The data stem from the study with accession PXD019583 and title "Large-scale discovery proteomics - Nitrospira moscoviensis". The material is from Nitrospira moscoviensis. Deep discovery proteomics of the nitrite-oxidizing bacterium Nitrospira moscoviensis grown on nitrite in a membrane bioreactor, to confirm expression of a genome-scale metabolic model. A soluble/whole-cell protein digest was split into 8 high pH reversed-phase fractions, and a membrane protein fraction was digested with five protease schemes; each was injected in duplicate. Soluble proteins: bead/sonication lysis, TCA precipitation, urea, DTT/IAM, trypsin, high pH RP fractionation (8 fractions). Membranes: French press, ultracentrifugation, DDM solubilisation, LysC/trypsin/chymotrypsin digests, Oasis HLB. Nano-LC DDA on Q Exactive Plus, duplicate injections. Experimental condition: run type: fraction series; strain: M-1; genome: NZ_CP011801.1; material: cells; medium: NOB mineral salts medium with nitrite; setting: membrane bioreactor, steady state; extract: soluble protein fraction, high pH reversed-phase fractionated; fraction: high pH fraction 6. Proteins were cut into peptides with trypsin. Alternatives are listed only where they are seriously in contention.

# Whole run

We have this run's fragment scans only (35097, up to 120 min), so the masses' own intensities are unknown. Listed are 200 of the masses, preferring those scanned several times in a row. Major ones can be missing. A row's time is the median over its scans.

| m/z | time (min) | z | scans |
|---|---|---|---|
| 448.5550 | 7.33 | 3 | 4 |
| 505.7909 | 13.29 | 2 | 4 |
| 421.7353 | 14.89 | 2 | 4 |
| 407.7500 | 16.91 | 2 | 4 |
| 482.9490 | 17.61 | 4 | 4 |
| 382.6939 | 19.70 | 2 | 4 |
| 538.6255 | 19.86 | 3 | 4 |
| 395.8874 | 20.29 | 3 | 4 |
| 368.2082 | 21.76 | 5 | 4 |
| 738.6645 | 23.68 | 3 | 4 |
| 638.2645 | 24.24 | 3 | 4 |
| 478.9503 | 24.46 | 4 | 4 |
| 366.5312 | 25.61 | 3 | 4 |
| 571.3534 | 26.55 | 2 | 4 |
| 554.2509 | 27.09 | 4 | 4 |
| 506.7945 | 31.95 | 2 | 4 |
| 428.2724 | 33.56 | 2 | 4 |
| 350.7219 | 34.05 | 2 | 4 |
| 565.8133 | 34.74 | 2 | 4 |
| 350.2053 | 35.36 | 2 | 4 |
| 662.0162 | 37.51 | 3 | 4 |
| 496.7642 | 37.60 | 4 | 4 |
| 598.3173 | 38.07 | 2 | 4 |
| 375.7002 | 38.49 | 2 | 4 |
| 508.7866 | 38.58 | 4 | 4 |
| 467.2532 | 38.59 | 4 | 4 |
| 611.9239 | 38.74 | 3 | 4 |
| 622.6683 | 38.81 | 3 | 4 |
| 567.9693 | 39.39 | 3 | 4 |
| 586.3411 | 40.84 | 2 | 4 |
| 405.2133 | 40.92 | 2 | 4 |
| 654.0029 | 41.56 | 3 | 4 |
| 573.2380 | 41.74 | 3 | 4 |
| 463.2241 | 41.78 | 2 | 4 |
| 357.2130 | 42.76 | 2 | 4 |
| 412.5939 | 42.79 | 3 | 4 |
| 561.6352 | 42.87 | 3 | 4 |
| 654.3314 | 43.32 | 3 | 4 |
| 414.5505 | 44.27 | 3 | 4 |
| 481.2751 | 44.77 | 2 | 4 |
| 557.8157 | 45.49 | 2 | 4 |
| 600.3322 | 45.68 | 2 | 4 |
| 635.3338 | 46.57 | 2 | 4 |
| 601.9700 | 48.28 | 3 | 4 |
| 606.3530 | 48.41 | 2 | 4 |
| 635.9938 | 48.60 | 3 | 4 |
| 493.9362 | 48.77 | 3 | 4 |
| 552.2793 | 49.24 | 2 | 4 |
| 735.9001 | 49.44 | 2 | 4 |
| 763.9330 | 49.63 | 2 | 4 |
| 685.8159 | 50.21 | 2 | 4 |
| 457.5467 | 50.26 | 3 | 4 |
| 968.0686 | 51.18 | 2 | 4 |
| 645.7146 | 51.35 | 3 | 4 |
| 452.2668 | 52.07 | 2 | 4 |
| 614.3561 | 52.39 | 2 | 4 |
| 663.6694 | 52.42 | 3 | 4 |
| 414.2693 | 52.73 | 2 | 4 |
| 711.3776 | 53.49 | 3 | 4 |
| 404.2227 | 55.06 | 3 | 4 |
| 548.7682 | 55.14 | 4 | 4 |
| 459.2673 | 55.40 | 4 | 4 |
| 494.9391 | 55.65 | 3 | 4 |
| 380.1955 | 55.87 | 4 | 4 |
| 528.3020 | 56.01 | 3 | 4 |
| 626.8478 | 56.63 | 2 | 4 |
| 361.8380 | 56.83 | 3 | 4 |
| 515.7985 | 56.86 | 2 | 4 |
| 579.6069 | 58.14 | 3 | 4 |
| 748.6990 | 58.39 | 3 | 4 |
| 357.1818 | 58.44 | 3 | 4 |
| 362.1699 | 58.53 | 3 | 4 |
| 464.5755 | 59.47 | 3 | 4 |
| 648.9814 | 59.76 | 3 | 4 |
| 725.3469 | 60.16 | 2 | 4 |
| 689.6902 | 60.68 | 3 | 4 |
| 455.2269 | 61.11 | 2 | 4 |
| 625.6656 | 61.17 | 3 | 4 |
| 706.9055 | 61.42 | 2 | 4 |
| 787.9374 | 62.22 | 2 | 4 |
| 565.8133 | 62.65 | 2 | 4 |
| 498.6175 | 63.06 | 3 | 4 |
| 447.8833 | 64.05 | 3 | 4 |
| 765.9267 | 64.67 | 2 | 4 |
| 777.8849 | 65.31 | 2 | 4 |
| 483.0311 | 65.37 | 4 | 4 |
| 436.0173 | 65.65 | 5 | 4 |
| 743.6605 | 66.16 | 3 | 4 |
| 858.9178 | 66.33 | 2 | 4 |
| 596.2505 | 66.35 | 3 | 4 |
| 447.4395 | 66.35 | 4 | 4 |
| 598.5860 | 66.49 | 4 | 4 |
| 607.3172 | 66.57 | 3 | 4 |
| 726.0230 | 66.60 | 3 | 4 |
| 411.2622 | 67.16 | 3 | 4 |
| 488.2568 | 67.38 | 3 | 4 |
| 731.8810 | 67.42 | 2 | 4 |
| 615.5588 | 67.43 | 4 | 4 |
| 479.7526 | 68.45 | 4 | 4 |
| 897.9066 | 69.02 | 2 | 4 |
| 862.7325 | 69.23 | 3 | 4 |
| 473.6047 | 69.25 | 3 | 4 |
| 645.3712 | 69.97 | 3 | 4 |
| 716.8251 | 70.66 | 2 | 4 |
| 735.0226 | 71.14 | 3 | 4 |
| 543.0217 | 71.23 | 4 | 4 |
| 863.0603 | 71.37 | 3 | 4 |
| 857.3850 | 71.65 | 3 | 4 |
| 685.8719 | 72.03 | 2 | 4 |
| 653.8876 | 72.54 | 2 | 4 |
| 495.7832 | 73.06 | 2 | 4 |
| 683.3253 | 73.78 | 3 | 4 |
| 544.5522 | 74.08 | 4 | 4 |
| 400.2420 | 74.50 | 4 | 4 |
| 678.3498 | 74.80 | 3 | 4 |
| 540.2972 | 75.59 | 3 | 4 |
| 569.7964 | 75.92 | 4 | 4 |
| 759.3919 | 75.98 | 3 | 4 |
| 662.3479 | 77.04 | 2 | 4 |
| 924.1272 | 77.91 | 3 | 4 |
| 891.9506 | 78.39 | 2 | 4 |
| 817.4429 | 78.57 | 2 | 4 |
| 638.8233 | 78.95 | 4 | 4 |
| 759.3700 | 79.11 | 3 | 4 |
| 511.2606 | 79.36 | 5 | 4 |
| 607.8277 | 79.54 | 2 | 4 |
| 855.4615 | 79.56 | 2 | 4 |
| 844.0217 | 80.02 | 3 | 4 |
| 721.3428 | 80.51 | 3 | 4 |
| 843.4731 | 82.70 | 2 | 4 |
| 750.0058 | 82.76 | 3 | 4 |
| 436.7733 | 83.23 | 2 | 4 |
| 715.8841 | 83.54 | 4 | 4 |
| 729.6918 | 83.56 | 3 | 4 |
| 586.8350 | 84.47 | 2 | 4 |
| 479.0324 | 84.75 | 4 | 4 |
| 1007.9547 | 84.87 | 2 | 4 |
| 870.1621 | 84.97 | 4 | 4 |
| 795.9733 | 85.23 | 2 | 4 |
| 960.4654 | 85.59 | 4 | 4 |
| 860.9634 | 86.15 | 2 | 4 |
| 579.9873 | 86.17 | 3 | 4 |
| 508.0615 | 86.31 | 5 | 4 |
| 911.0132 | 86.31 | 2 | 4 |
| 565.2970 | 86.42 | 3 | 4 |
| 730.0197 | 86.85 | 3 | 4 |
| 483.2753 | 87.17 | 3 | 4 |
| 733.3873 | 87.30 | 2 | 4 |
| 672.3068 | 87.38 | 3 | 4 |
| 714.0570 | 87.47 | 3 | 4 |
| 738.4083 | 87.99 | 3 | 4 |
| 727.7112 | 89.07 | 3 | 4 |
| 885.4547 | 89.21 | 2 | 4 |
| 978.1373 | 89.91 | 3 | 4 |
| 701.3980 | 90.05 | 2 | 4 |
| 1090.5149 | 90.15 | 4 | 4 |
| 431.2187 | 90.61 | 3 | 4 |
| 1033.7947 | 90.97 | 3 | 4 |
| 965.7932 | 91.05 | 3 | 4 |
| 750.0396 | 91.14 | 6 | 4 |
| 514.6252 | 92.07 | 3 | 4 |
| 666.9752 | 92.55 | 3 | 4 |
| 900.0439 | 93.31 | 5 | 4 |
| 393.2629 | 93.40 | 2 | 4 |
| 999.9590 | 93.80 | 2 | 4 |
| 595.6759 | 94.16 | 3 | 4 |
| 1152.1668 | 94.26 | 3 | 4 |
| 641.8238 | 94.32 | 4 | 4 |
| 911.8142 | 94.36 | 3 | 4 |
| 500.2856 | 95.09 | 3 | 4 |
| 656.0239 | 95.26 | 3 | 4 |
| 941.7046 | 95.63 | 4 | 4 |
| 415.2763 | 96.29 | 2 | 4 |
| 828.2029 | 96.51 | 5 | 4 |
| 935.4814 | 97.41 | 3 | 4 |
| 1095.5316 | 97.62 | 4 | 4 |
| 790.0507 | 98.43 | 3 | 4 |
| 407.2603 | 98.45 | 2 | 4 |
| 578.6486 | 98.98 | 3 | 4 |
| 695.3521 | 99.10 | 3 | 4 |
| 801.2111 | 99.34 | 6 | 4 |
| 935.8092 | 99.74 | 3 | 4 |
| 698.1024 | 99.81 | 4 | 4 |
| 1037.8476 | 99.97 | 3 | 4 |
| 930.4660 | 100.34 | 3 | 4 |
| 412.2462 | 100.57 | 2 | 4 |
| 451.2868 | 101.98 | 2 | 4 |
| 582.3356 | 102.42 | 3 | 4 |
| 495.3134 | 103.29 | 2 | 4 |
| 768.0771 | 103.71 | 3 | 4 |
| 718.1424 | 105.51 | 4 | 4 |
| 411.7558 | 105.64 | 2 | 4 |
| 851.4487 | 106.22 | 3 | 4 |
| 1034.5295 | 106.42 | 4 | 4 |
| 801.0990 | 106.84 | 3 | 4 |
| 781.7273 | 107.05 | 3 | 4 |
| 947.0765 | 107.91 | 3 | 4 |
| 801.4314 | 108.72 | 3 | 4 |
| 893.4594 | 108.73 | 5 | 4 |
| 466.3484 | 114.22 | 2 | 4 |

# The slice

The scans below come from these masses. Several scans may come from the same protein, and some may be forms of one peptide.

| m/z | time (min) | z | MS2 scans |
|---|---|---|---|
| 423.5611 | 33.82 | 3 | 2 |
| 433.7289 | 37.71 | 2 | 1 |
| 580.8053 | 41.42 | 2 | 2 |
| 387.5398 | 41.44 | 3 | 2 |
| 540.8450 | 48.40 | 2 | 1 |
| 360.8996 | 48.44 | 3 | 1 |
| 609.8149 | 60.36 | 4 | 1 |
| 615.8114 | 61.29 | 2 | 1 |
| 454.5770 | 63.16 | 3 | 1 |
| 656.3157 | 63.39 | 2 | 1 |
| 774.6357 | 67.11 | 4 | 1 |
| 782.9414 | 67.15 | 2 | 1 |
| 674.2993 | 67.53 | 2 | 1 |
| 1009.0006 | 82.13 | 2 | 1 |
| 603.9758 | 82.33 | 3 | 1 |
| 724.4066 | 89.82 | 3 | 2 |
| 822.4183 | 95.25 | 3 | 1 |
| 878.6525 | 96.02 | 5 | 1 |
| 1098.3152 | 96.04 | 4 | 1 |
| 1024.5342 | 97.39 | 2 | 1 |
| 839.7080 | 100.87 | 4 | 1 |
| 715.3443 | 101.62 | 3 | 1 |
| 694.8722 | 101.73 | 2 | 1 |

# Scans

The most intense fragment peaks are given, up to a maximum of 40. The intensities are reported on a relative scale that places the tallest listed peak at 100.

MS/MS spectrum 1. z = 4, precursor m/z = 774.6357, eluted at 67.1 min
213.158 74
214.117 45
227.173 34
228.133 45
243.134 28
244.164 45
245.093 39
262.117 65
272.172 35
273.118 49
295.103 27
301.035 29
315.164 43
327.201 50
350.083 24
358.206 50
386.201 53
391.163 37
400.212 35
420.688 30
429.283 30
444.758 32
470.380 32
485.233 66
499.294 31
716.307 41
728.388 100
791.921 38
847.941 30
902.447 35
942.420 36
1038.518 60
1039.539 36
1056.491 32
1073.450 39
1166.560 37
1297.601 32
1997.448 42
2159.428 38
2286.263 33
Putative peptide: ASNLILVPYHYAHAAEMN[+0.9840]GLEAPSDGKPK picked at isotope +1, 85%
Identified fragments: y2 244.164 | y4 429.283 | y7 728.388 | y8 2+ 400.212 | b3 273.118 | b4 386.201 | a4 358.206 | int. SNL 315.164 | int. PSDGK 485.233

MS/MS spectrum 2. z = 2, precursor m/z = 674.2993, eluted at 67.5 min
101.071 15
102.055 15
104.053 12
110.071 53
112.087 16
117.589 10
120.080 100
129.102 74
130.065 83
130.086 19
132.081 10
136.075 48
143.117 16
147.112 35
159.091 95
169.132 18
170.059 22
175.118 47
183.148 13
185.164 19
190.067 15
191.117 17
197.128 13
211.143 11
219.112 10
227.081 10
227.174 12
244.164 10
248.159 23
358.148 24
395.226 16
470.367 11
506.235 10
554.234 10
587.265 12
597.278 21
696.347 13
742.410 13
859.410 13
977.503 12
Putative peptide: WGNMYVSDFTK, 90%
Identified fragments: y1 147.112 | y2 248.159 | y3 395.226 | y5 597.278 | y6 696.347 | y7 859.410 | b3 358.148 | y1-H2O 129.102 | y1-NH3 130.086 | imm M 104.053 | imm F 120.080 | imm Y 136.075 | imm W 159.091

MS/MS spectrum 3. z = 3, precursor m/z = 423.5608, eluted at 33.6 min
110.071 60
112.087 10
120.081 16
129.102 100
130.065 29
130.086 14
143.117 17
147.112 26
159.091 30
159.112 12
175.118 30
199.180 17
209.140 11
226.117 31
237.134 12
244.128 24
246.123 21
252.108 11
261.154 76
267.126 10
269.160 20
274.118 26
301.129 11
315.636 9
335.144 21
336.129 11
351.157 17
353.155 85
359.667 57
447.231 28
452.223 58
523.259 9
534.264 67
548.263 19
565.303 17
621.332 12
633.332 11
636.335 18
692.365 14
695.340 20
Putative peptide: TNHVIAVSWNK, 99%
Identified fragments: y1 147.112 | y2 261.154 | y3 447.231 | y4 534.264 | y5 633.332 | b3 353.155 | b4 452.223 | b5 565.303 | y1-H2O 129.102 | y1-NH3 130.086 | y2-NH3 244.128 | b3-H2O 335.144 | b3-NH3 336.129 | int. HV-CO 209.140 | int. HV 237.134 | int. SW-CO 246.123 | int. NH 252.108 | int. SW 274.118 | int. WN 301.129 | imm H 110.071 | imm W 159.091

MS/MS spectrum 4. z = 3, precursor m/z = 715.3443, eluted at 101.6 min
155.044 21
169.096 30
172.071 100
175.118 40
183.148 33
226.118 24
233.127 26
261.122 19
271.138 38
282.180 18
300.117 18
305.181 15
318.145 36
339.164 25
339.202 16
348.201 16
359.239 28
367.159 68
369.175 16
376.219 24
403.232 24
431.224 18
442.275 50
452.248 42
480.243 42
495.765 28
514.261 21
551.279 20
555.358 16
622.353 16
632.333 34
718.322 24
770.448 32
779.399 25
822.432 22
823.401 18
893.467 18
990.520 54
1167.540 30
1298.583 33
Putative peptide: GNVIDPLHMMEQFGTDALR, 99%
Identified fragments: y1 175.118 | y3 359.239 | y6 632.333 | y7 779.399 | y10 1167.540 | y11 1298.583 | y12 2+ 718.322 | b2 172.071 | b3 271.138 | b2-NH3 155.044 | b9-H2O 2+ 480.243 | int. PLH 348.201

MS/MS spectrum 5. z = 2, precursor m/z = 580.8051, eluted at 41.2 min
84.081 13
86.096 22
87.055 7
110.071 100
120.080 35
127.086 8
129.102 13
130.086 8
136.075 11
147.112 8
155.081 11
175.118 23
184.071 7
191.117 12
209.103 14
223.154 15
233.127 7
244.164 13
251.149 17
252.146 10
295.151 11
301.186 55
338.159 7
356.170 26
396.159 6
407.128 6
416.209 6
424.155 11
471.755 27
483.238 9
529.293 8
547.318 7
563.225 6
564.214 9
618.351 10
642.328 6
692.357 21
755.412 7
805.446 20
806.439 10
Putative peptide: FAHLYLDGPK, 99%
Identified fragments: y1 147.112 | y2 244.164 | y3 301.186 | y4 416.209 | y5 529.293 | y6 692.357 | y7 805.446 | y8 2+ 471.755 | b3 356.170 | y1-H2O 129.102 | y1-NH3 130.086 | b3-H2O 338.159 | a2 191.117 | int. GP-CO 127.086 | int. GP 155.081 | int. AH 209.103 | int. HL-CO 223.154 | int. HL 251.149 | imm K-NH3 84.081 | imm L/I 86.096 | imm H 110.071 | imm F 120.080 | imm Y 136.075

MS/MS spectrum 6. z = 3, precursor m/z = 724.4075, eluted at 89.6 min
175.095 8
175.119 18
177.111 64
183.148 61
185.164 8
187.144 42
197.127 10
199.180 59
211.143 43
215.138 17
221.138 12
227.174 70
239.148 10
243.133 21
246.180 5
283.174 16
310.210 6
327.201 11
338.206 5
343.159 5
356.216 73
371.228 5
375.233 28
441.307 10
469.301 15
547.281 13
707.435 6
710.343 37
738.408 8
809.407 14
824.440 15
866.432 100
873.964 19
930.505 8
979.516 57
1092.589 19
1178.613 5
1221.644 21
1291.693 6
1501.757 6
Putative peptide: TIPIVGDAILVDREFGTGAVK, 90%
Identified fragments: y2 246.180 | y11 1178.613 | y12 1291.693 | y14 2+ 738.408 | y16 2+ 824.440 | y17 2+ 873.964 | y18 2+ 930.505 | b2 215.138 | b2-H2O 197.127 | a2 187.144

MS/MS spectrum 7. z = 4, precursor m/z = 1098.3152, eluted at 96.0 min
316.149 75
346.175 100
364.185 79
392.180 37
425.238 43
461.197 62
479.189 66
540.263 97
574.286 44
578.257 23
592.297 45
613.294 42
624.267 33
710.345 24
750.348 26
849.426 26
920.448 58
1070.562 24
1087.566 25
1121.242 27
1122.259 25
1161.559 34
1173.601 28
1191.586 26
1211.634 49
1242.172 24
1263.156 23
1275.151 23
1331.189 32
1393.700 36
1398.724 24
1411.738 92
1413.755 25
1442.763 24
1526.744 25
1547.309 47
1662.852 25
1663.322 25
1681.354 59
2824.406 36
Putative peptide: LYSIDYPLVDDPSIHLTVATTRPETLLGDTAVAVHPEDPR picked at isotope +3, 90%
Identified fragments: y5 613.294 | y6 750.348 | y7 849.426 | y8 920.448 | y20 2+ 1087.566 | y22 2+ 1173.601 | y26 2+ 1398.724 | y29 2+ 1547.309 | y34 3+ 1211.634 | b3 364.185 | b5 592.297 | b3-H2O 346.175 | b5-H2O 574.286 | int. SID 316.149 | int. IDY 392.180 | int. PLVD 425.238 | int. HPED 479.189 | int. PLVDD 540.263

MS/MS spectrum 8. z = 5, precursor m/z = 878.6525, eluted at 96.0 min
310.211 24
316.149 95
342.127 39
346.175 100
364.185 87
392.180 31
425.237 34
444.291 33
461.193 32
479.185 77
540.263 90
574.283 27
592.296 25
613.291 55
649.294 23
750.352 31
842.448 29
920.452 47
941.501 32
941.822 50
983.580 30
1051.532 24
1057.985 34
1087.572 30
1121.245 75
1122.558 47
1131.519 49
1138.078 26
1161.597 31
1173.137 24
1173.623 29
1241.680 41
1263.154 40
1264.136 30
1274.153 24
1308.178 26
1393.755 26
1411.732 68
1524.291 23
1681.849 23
Putative peptide: LYSIDYPLVDDPSIHLTVATTRPETLLGDTAVAVHPEDPR picked at isotope +2, 60%
Identified fragments: y5 613.291 | y6 750.352 | y8 920.452 | y20 2+ 1087.572 | y21 2+ 1138.078 | y22 2+ 1173.623 | b3 364.185 | b5 592.296 | b3-H2O 346.175 | b5-H2O 574.283 | b10-H2O 1161.597 | int. PLV 310.211 | int. SID 316.149 | int. PED 342.127 | int. IDY 392.180 | int. PLVD 425.237 | int. HPED 479.185 | int. PLVDD 540.263

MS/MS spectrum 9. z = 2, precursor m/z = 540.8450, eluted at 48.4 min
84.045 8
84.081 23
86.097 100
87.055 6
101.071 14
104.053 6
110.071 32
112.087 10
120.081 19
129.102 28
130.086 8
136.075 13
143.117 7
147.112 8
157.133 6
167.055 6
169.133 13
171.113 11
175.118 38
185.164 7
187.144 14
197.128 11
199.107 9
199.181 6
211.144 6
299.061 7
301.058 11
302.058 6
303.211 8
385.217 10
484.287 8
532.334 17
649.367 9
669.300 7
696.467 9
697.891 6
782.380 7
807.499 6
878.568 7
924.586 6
Putative peptide: RLDVPLIVR, 99%
Identified fragments: y1 175.118 | y6 696.467 | y8 924.586 | b3 385.217 | b4 484.287 | b7 807.499 | p-NH3 2+ 532.334 | imm L/I 86.097 | imm R-NH3 112.087

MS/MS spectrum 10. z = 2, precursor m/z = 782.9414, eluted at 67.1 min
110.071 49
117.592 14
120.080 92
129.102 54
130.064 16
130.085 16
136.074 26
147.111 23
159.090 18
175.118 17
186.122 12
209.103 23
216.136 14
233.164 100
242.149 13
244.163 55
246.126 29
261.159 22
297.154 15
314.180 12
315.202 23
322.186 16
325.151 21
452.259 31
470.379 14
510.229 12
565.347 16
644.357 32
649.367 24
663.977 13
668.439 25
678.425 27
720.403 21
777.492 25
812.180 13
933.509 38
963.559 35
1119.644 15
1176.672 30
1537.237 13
Putative peptide: FIQGGVADVLLHAPK, 99%
Identified fragments: y1 147.111 | y2 244.163 | y3 315.202 | y4 452.259 | y5 565.347 | y6 678.425 | y7 777.492 | y9 963.559 | y11 1119.644 | y12 1176.672 | b2 261.159 | y1-H2O 129.102 | y1-NH3 130.085 | y13-NH3 2+ 644.357 | a2 233.164 | int. HA 209.103 | int. IQ 242.149 | int. LHA 322.186 | imm H 110.071 | imm F 120.080

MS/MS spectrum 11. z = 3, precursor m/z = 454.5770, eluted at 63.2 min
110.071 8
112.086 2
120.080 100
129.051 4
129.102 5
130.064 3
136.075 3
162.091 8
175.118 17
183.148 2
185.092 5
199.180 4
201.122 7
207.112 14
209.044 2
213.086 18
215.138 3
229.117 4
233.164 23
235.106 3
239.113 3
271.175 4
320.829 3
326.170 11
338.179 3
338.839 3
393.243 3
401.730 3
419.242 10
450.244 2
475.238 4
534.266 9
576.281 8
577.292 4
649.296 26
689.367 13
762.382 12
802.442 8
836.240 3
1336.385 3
Putative peptide: FSPDLILTHYR, 99%
Identified fragments: y1 175.118 | y2 338.179 | y3 475.238 | y4 576.281 | y5 689.367 | y6 802.442 | y6 2+ 401.730 | b2 235.106 | a2 207.112 | int. SP 185.092 | int. DL-CO 201.122 | int. PD 213.086 | int. LT 215.138 | int. DL 229.117 | int. TH 239.113 | int. PDL 326.170 | imm H 110.071 | imm R-NH3 112.086 | imm F 120.080 | imm Y 136.075

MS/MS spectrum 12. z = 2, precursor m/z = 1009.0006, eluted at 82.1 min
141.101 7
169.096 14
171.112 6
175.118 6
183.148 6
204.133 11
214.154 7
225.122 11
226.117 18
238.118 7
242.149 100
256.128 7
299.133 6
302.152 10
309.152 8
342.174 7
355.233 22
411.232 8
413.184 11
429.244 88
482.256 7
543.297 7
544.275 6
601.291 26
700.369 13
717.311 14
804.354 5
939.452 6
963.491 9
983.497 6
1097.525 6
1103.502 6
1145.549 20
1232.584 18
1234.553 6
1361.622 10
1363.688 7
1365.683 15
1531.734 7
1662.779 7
Putative peptide: IQIMGLESPNSFVGDPQGK, 99%
Identified fragments: y2 204.133 | y4 429.244 | y5 544.275 | y6 601.291 | y11 1145.549 | y12 1232.584 | y13 1361.622 | y15 1531.734 | y16 1662.779 | b2 242.149 | b3 355.233 | b5 543.297 | y4-H2O 411.232 | b2-NH3 225.122 | a2 214.154 | int. GL 171.112 | int. PQ 226.117 | int. SPN 299.133 | int. IMG 302.152

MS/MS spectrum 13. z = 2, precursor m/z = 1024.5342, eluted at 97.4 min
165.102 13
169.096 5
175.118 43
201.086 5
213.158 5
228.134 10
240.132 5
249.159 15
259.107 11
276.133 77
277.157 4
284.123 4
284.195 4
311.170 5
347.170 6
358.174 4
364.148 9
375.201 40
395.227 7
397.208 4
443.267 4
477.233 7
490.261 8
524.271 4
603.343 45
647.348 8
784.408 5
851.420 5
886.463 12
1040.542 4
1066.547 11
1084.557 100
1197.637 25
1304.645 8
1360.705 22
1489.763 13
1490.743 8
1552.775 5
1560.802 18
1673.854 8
Putative peptide: FQVIAEYLPTPADISIDR, 99%
Identified fragments: y1 175.118 | y4 490.261 | y5 603.343 | y8 886.463 | y10 1084.557 | y11 1197.637 | y12 1360.705 | y13 1489.763 | y14 1560.802 | y15 1673.854 | b2 276.133 | b3 375.201 | b7 851.420 | y10-H2O 1066.547 | b2-NH3 259.107 | b3-NH3 358.174 | int. PA 169.096 | int. AE 201.086 | int. VI 213.158 | int. QV 228.134 | int. PAD 284.123 | int. VIA 284.195 | int. AEY 364.148 | int. PADI 397.208 | int. IAEY 477.233

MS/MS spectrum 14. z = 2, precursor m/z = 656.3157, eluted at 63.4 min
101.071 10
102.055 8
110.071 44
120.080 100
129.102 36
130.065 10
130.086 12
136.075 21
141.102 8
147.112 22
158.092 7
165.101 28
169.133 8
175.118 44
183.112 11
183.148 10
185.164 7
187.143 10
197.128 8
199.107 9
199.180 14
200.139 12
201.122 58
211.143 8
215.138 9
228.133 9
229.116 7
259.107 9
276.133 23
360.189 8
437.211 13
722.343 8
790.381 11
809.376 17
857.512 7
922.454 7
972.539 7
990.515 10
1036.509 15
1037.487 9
Putative peptide: FQNLSGIDFDR, 99%
Identified fragments: y1 175.118 | y3 437.211 | y6 722.343 | y7 809.376 | y8 922.454 | y9 1036.509 | b2 276.133 | y1-NH3 158.092 | b2-NH3 259.107 | imm Q 101.071 | imm F 120.080

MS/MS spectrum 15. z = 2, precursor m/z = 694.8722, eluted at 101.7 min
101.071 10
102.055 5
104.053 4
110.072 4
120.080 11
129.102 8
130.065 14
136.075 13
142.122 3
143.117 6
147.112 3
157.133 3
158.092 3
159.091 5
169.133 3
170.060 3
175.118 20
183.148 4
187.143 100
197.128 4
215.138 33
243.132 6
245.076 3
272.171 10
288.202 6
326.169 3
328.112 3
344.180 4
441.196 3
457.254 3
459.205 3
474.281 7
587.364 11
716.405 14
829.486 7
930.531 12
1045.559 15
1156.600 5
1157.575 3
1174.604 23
Putative peptide: TLEDTLEIWLR, 99%
Identified fragments: y1 175.118 | y2 288.202 | y3 474.281 | y4 587.364 | y5 716.405 | y6 829.486 | y7 930.531 | y8 1045.559 | y9 1174.604 | b2 215.138 | b3 344.180 | b4 459.205 | y1-NH3 158.092 | y3-NH3 457.254 | y9-H2O 1156.600 | y9-NH3 1157.575 | b2-H2O 197.128 | b3-H2O 326.169 | b4-H2O 441.196 | a2 187.143 | int. LE 243.132 | int. ED 245.076 | imm E 102.055 | imm W 159.091

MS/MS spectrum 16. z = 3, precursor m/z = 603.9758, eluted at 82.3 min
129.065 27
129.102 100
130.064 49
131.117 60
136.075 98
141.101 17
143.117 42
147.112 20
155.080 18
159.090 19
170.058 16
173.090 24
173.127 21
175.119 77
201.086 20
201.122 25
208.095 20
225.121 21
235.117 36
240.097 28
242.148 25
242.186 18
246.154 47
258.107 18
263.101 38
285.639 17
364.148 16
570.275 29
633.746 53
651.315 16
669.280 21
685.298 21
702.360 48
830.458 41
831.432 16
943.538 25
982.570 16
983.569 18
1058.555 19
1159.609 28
Putative peptide: LQDFFTDLKVPMEAR, 99%
Identified fragments: y1 175.119 | y2 246.154 | y6 702.360 | y7 830.458 | y8 943.538 | y9 1058.555 | y10 1159.609 | b2 242.148 | b5 651.315 | b2-NH3 225.121 | int. FTD 364.148

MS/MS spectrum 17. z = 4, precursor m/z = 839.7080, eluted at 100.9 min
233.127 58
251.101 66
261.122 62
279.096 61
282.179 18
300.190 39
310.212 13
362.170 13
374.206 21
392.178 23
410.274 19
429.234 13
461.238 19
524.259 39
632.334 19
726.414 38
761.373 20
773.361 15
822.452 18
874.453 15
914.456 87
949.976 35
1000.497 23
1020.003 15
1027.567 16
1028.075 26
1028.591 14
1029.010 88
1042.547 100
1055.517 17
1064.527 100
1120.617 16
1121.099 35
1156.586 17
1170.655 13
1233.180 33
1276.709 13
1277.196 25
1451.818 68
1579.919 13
Putative peptide: TVVEPYLSPQWFVDIKPLAKPAIEAVETGR picked at isotope +2, 90%
Identified fragments: y6 632.334 | y7 761.373 | y8 874.453 | y10 1042.547 | y11 1170.655 | y14 1451.818 | y14 2+ 726.414 | y15 1579.919 | y19 2+ 1027.567 | y20 2+ 1120.617 | y22 2+ 1233.180 | y22 3+ 822.452 | y23 2+ 1276.709 | b3 300.190 | b4 429.234 | b3-H2O 282.179 | int. FVD 362.170 | int. PYL 374.206 | int. KPLA 410.274 | int. PYLS 461.238 | int. PQWFVD 773.361 | y19 2+ isotope 1028.075

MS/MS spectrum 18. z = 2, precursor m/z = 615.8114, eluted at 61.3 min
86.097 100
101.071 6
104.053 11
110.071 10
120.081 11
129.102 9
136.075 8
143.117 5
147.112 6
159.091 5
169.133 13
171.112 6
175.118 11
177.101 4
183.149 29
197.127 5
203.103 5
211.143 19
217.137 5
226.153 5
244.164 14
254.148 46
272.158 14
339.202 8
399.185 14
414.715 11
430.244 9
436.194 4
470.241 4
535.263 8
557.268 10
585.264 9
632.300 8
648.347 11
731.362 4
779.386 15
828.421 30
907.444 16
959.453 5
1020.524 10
Putative peptide: ASIMPVSDWPK, 99%
Identified fragments: y1 147.112 | y2 244.164 | y3 430.244 | y5 632.300 | y6 731.362 | y7 828.421 | y7 2+ 414.715 | y8 959.453 | b3 272.158 | y1-H2O 129.102 | y2-H2O 226.153 | b3-H2O 254.148 | int. PV-CO 169.133 | int. PV 197.127 | int. PVSD 399.185 | int. PVSDW 585.264 | imm L/I 86.097 | imm M 104.053 | imm W 159.091
Probable co-eluting peptide: LPIQMIVTC[+57.0215]R (2+, m/z 615.84): y1 175.118 | b2 211.143 | y3 436.194 | y4 535.263 | y5 648.347 | y6 779.386 | y7 907.444 | y8 1020.524

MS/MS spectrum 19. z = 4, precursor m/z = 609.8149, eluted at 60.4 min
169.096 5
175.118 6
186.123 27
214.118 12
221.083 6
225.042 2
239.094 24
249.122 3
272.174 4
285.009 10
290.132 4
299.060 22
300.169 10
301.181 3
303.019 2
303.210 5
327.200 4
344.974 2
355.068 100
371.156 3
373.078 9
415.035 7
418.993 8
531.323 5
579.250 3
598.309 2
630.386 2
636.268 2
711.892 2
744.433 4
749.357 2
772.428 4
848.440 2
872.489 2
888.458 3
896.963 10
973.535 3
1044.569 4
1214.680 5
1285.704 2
Putative peptide: NVLWMPGTDHAGIATQNVVEKR, 99%
Identified fragments: y1 175.118 | y2 303.210 | y4 531.323 | y5 630.386 | y6 744.433 | y7 872.489 | y8 973.535 | y9 1044.569 | y11 1214.680 | y12 1285.704 | y13 2+ 711.892 | y16 2+ 848.440 | y17 2+ 896.963 | y17 3+ 598.309 | b2 214.118 | b3 327.200 | y17-NH3 2+ 888.458 | a2 186.123 | int. PGTD 371.156 | int. PGTDHA 579.250

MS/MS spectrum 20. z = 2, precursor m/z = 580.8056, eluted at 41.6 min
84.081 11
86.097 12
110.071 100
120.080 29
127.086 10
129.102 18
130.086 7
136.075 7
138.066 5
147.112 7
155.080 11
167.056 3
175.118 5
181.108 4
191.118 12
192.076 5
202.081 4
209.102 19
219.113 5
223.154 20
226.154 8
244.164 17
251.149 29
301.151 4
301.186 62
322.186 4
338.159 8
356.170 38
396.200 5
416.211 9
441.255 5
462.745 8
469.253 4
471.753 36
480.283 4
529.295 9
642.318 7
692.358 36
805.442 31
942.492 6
The same precursor as scan 5 and at about the same time. Recurring here: that scan's y1, y2, y3, y4, y5, y6, y7 and y8 2+.
Putative peptide: FAHLYLDGPK, 99%
Identified fragments: y1 147.112 | y2 244.164 | y3 301.186 | y4 416.211 | y5 529.295 | y6 692.358 | y7 805.442 | y8 942.492 | y8 2+ 471.753 | b2 219.113 | b3 356.170 | b4 469.253 | y1-H2O 129.102 | y1-NH3 130.086 | y2-H2O 226.154 | y8-H2O 2+ 462.745 | b3-H2O 338.159 | a2 191.118 | a4 441.255 | int. GP-CO 127.086 | int. GP 155.080 | int. AH-CO 181.108 | int. AH 209.102 | int. HL-CO 223.154 | int. HL 251.149 | int. AHL 322.186 | imm K-NH3 84.081 | imm L/I 86.097 | imm H 110.071 | imm F 120.080 | imm Y 136.075

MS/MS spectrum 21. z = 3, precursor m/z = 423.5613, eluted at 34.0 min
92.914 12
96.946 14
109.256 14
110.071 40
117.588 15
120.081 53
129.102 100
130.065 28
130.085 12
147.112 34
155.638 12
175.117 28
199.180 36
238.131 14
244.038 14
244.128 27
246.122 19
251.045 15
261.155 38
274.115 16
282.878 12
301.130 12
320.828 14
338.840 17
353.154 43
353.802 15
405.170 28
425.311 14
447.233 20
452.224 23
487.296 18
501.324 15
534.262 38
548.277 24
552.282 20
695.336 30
The same precursor as scan 3 and at about the same time. The peaks in common include that scan's b3, b4, y1, y2, y3 and y4.
Putative peptide: TNHVIAVSWNK, 99%
Identified fragments: y1 147.112 | y2 261.155 | y3 447.233 | y4 534.262 | b3 353.154 | b4 452.224 | y1-H2O 129.102 | y1-NH3 130.085 | y2-NH3 244.128 | b5-NH3 548.277 | imm H 110.071

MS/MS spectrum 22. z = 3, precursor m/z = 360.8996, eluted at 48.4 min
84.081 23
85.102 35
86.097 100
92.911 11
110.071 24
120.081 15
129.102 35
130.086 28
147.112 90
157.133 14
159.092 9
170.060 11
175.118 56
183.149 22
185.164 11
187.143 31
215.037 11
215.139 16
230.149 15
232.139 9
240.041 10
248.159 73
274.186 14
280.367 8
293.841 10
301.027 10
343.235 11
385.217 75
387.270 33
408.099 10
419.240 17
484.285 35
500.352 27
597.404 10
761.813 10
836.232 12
Same neutral mass as scan 9, in a different charge state and at about the same time. The peaks in common include scan 9's b3, b4 and y1.
Putative peptide: RLDVPLIVR, 99%
Identified fragments: y1 175.118 | y2 274.186 | y3 387.270 | y4 500.352 | y5 597.404 | b3 385.217 | b4 484.285 | imm L/I 86.097

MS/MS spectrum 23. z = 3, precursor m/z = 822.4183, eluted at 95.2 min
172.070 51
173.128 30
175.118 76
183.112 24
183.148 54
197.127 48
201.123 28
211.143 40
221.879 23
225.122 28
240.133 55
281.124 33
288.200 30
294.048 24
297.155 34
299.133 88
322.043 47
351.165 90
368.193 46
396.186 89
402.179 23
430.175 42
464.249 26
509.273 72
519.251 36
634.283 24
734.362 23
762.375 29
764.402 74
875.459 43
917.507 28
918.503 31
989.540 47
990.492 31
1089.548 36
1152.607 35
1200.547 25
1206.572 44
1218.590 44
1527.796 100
Putative peptide: [-17.0265]-QLGNLPSNMPVIEVDLKDNTER, 90%
Identified fragments: y1 175.118 | y4 519.251 | y5 634.283 | y6 762.375 | y7 875.459 | y8 990.492 | y9 1089.548 | y10 1218.590 | y13 1527.796 | y13 2+ 764.402 | b2 225.122 | b4 396.186 | b5 509.273 | a2 197.127 | a4 368.193 | int. GN 172.070 | int. LP-CO 183.148 | int. LP 211.143 | int. PSN-H2O 281.124 | int. PSN 299.133 | int. PSNM 430.175

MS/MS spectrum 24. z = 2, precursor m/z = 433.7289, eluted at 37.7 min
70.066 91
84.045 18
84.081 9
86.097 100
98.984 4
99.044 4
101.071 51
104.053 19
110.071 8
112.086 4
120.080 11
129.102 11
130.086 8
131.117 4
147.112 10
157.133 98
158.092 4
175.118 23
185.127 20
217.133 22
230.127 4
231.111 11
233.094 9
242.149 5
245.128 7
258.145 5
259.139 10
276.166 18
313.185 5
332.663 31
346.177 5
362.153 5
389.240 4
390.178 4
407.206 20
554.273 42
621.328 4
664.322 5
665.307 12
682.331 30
Putative peptide: ALQFMTR, 99%
Identified fragments: y1 175.118 | y2 276.166 | y3 407.206 | y4 554.273 | y5 682.331 | b2 185.127 | b3 313.185 | y1-NH3 158.092 | y2-NH3 259.139 | y3-NH3 390.178 | y5-H2O 664.322 | y5-NH3 665.307 | y5-H2O 2+ 332.663 | a2 157.133 | int. MT 233.094 | int. LQ 242.149 | imm Q-NH3 84.045 | imm L/I 86.097 | imm Q 101.071 | imm M 104.053 | imm R-NH3 112.086 | imm F 120.080

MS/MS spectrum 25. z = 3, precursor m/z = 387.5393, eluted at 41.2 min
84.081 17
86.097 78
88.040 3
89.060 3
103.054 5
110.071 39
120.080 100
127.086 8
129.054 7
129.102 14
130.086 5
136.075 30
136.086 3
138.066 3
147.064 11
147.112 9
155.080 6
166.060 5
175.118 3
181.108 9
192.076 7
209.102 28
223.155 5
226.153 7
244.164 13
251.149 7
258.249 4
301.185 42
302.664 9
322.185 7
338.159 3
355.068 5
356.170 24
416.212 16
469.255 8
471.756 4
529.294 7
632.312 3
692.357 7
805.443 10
Same neutral mass as scan 5, in a different charge state and at about the same time. The peaks in common include that scan's y1, y2, y3, y4, y5, y6, y7 and y8 2+.
Putative peptide: FAHLYLDGPK, 99%
Identified fragments: y1 147.112 | y2 244.164 | y3 301.185 | y4 416.212 | y5 529.294 | y6 692.357 | y7 805.443 | y8 2+ 471.756 | b3 356.170 | b4 469.255 | b5 632.312 | y1-H2O 129.102 | y1-NH3 130.086 | y2-H2O 226.153 | b3-H2O 338.159 | int. GP-CO 127.086 | int. GP 155.080 | int. AH-CO 181.108 | int. AH 209.102 | int. HL-CO 223.155 | int. HL 251.149 | int. AHL 322.185 | imm K-NH3 84.081 | imm L/I 86.097 | imm D 88.040 | imm H 110.071 | imm F 120.080 | imm Y 136.075

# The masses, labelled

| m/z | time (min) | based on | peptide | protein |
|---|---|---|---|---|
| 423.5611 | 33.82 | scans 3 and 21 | TNHVIAVSWNK | SMP-30/Gluconolactonase/LRE-like region domain-containing protein (A0A0K2G820) |
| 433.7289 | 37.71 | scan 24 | ALQFMTR | folE |
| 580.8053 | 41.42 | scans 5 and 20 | FAHLYLDGPK | valS |
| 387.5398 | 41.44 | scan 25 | FAHLYLDGPK | valS |
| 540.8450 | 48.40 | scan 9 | RLDVPLIVR | tilS |
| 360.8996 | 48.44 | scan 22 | RLDVPLIVR | tilS |
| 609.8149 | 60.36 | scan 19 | NVLWMPGTDHAGIATQNVVEKR | valS |
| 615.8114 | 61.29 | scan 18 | ASIMPVSDWPK | valS |
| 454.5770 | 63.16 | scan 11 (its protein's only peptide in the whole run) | FSPDLILTHYR | Putative LmbE-like protein (A0A0K2GFQ3) (rests on one peptide) |
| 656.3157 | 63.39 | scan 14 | FQNLSGIDFDR | SMP-30/Gluconolactonase/LRE-like region domain-containing protein (A0A0K2G820) |
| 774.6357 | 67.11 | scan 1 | ASNLILVPYHYAHAAEMN[+0.9840]GLEAPSDGKPK picked at isotope +1 | SMP-30/Gluconolactonase/LRE-like region domain-containing protein (A0A0K2G820) |
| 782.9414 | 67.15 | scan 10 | FIQGGVADVLLHAPK | SMP-30/Gluconolactonase/LRE-like region domain-containing protein (A0A0K2G820) |
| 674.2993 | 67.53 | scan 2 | WGNMYVSDFTK | SMP-30/Gluconolactonase/LRE-like region domain-containing protein (A0A0K2G820) |
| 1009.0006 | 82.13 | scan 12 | IQIMGLESPNSFVGDPQGK | SMP-30/Gluconolactonase/LRE-like region domain-containing protein (A0A0K2G820) |
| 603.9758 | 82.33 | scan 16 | LQDFFTDLKVPMEAR | tilS |
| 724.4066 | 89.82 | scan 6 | TIPIVGDAILVDREFGTGAVK | valS |
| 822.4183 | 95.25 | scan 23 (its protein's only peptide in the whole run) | [-17.0265]-QLGNLPSNMPVIEVDLKDNTER | Uncharacterized protein (A0A0K2GEG3) (rests on one peptide) |
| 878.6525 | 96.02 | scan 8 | LYSIDYPLVDDPSIHLTVATTRPETLLGDTAVAVHPEDPR picked at isotope +2 (uncertain) | valS, if the peptide is right |
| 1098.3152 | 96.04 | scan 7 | LYSIDYPLVDDPSIHLTVATTRPETLLGDTAVAVHPEDPR picked at isotope +3 | valS |
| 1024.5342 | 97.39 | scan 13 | FQVIAEYLPTPADISIDR | SMP-30/Gluconolactonase/LRE-like region domain-containing protein (A0A0K2G820) |
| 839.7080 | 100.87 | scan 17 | TVVEPYLSPQWFVDIKPLAKPAIEAVETGR picked at isotope +2 | valS |
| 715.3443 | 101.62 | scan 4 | GNVIDPLHMMEQFGTDALR | valS |
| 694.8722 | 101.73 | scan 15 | TLEDTLEIWLR | valS |

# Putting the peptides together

- Scans 1, 2, 3, 10, 12, 13, 14 and 21: 7 peptides of SMP-30/Gluconolactonase/LRE-like region domain-containing protein (NITMOv2_0667, A0A0K2G820). These scans cover residues 45-63, 97-111, 208-218, 243-264 and 276-322 of its 348 residues.
- Scans 4, 5, 6, 7, 15, 17, 18, 19, 20 and 25: 8 peptides of Valine--tRNA ligase (valS, A0A0K2GDE5). These scans cover residues 77-98, 201-240, 257-277, 365-394, 562-580, 616-625, 701-711 and 811-821 of its 913 residues. Scan 8 may belong here too.
- Scans 9, 16 and 22: 2 peptides of tRNA(Ile)-lysidine synthase (tilS, A0A0K2GB77). These scans cover residues 95-103 and 425-439 of its 487 residues.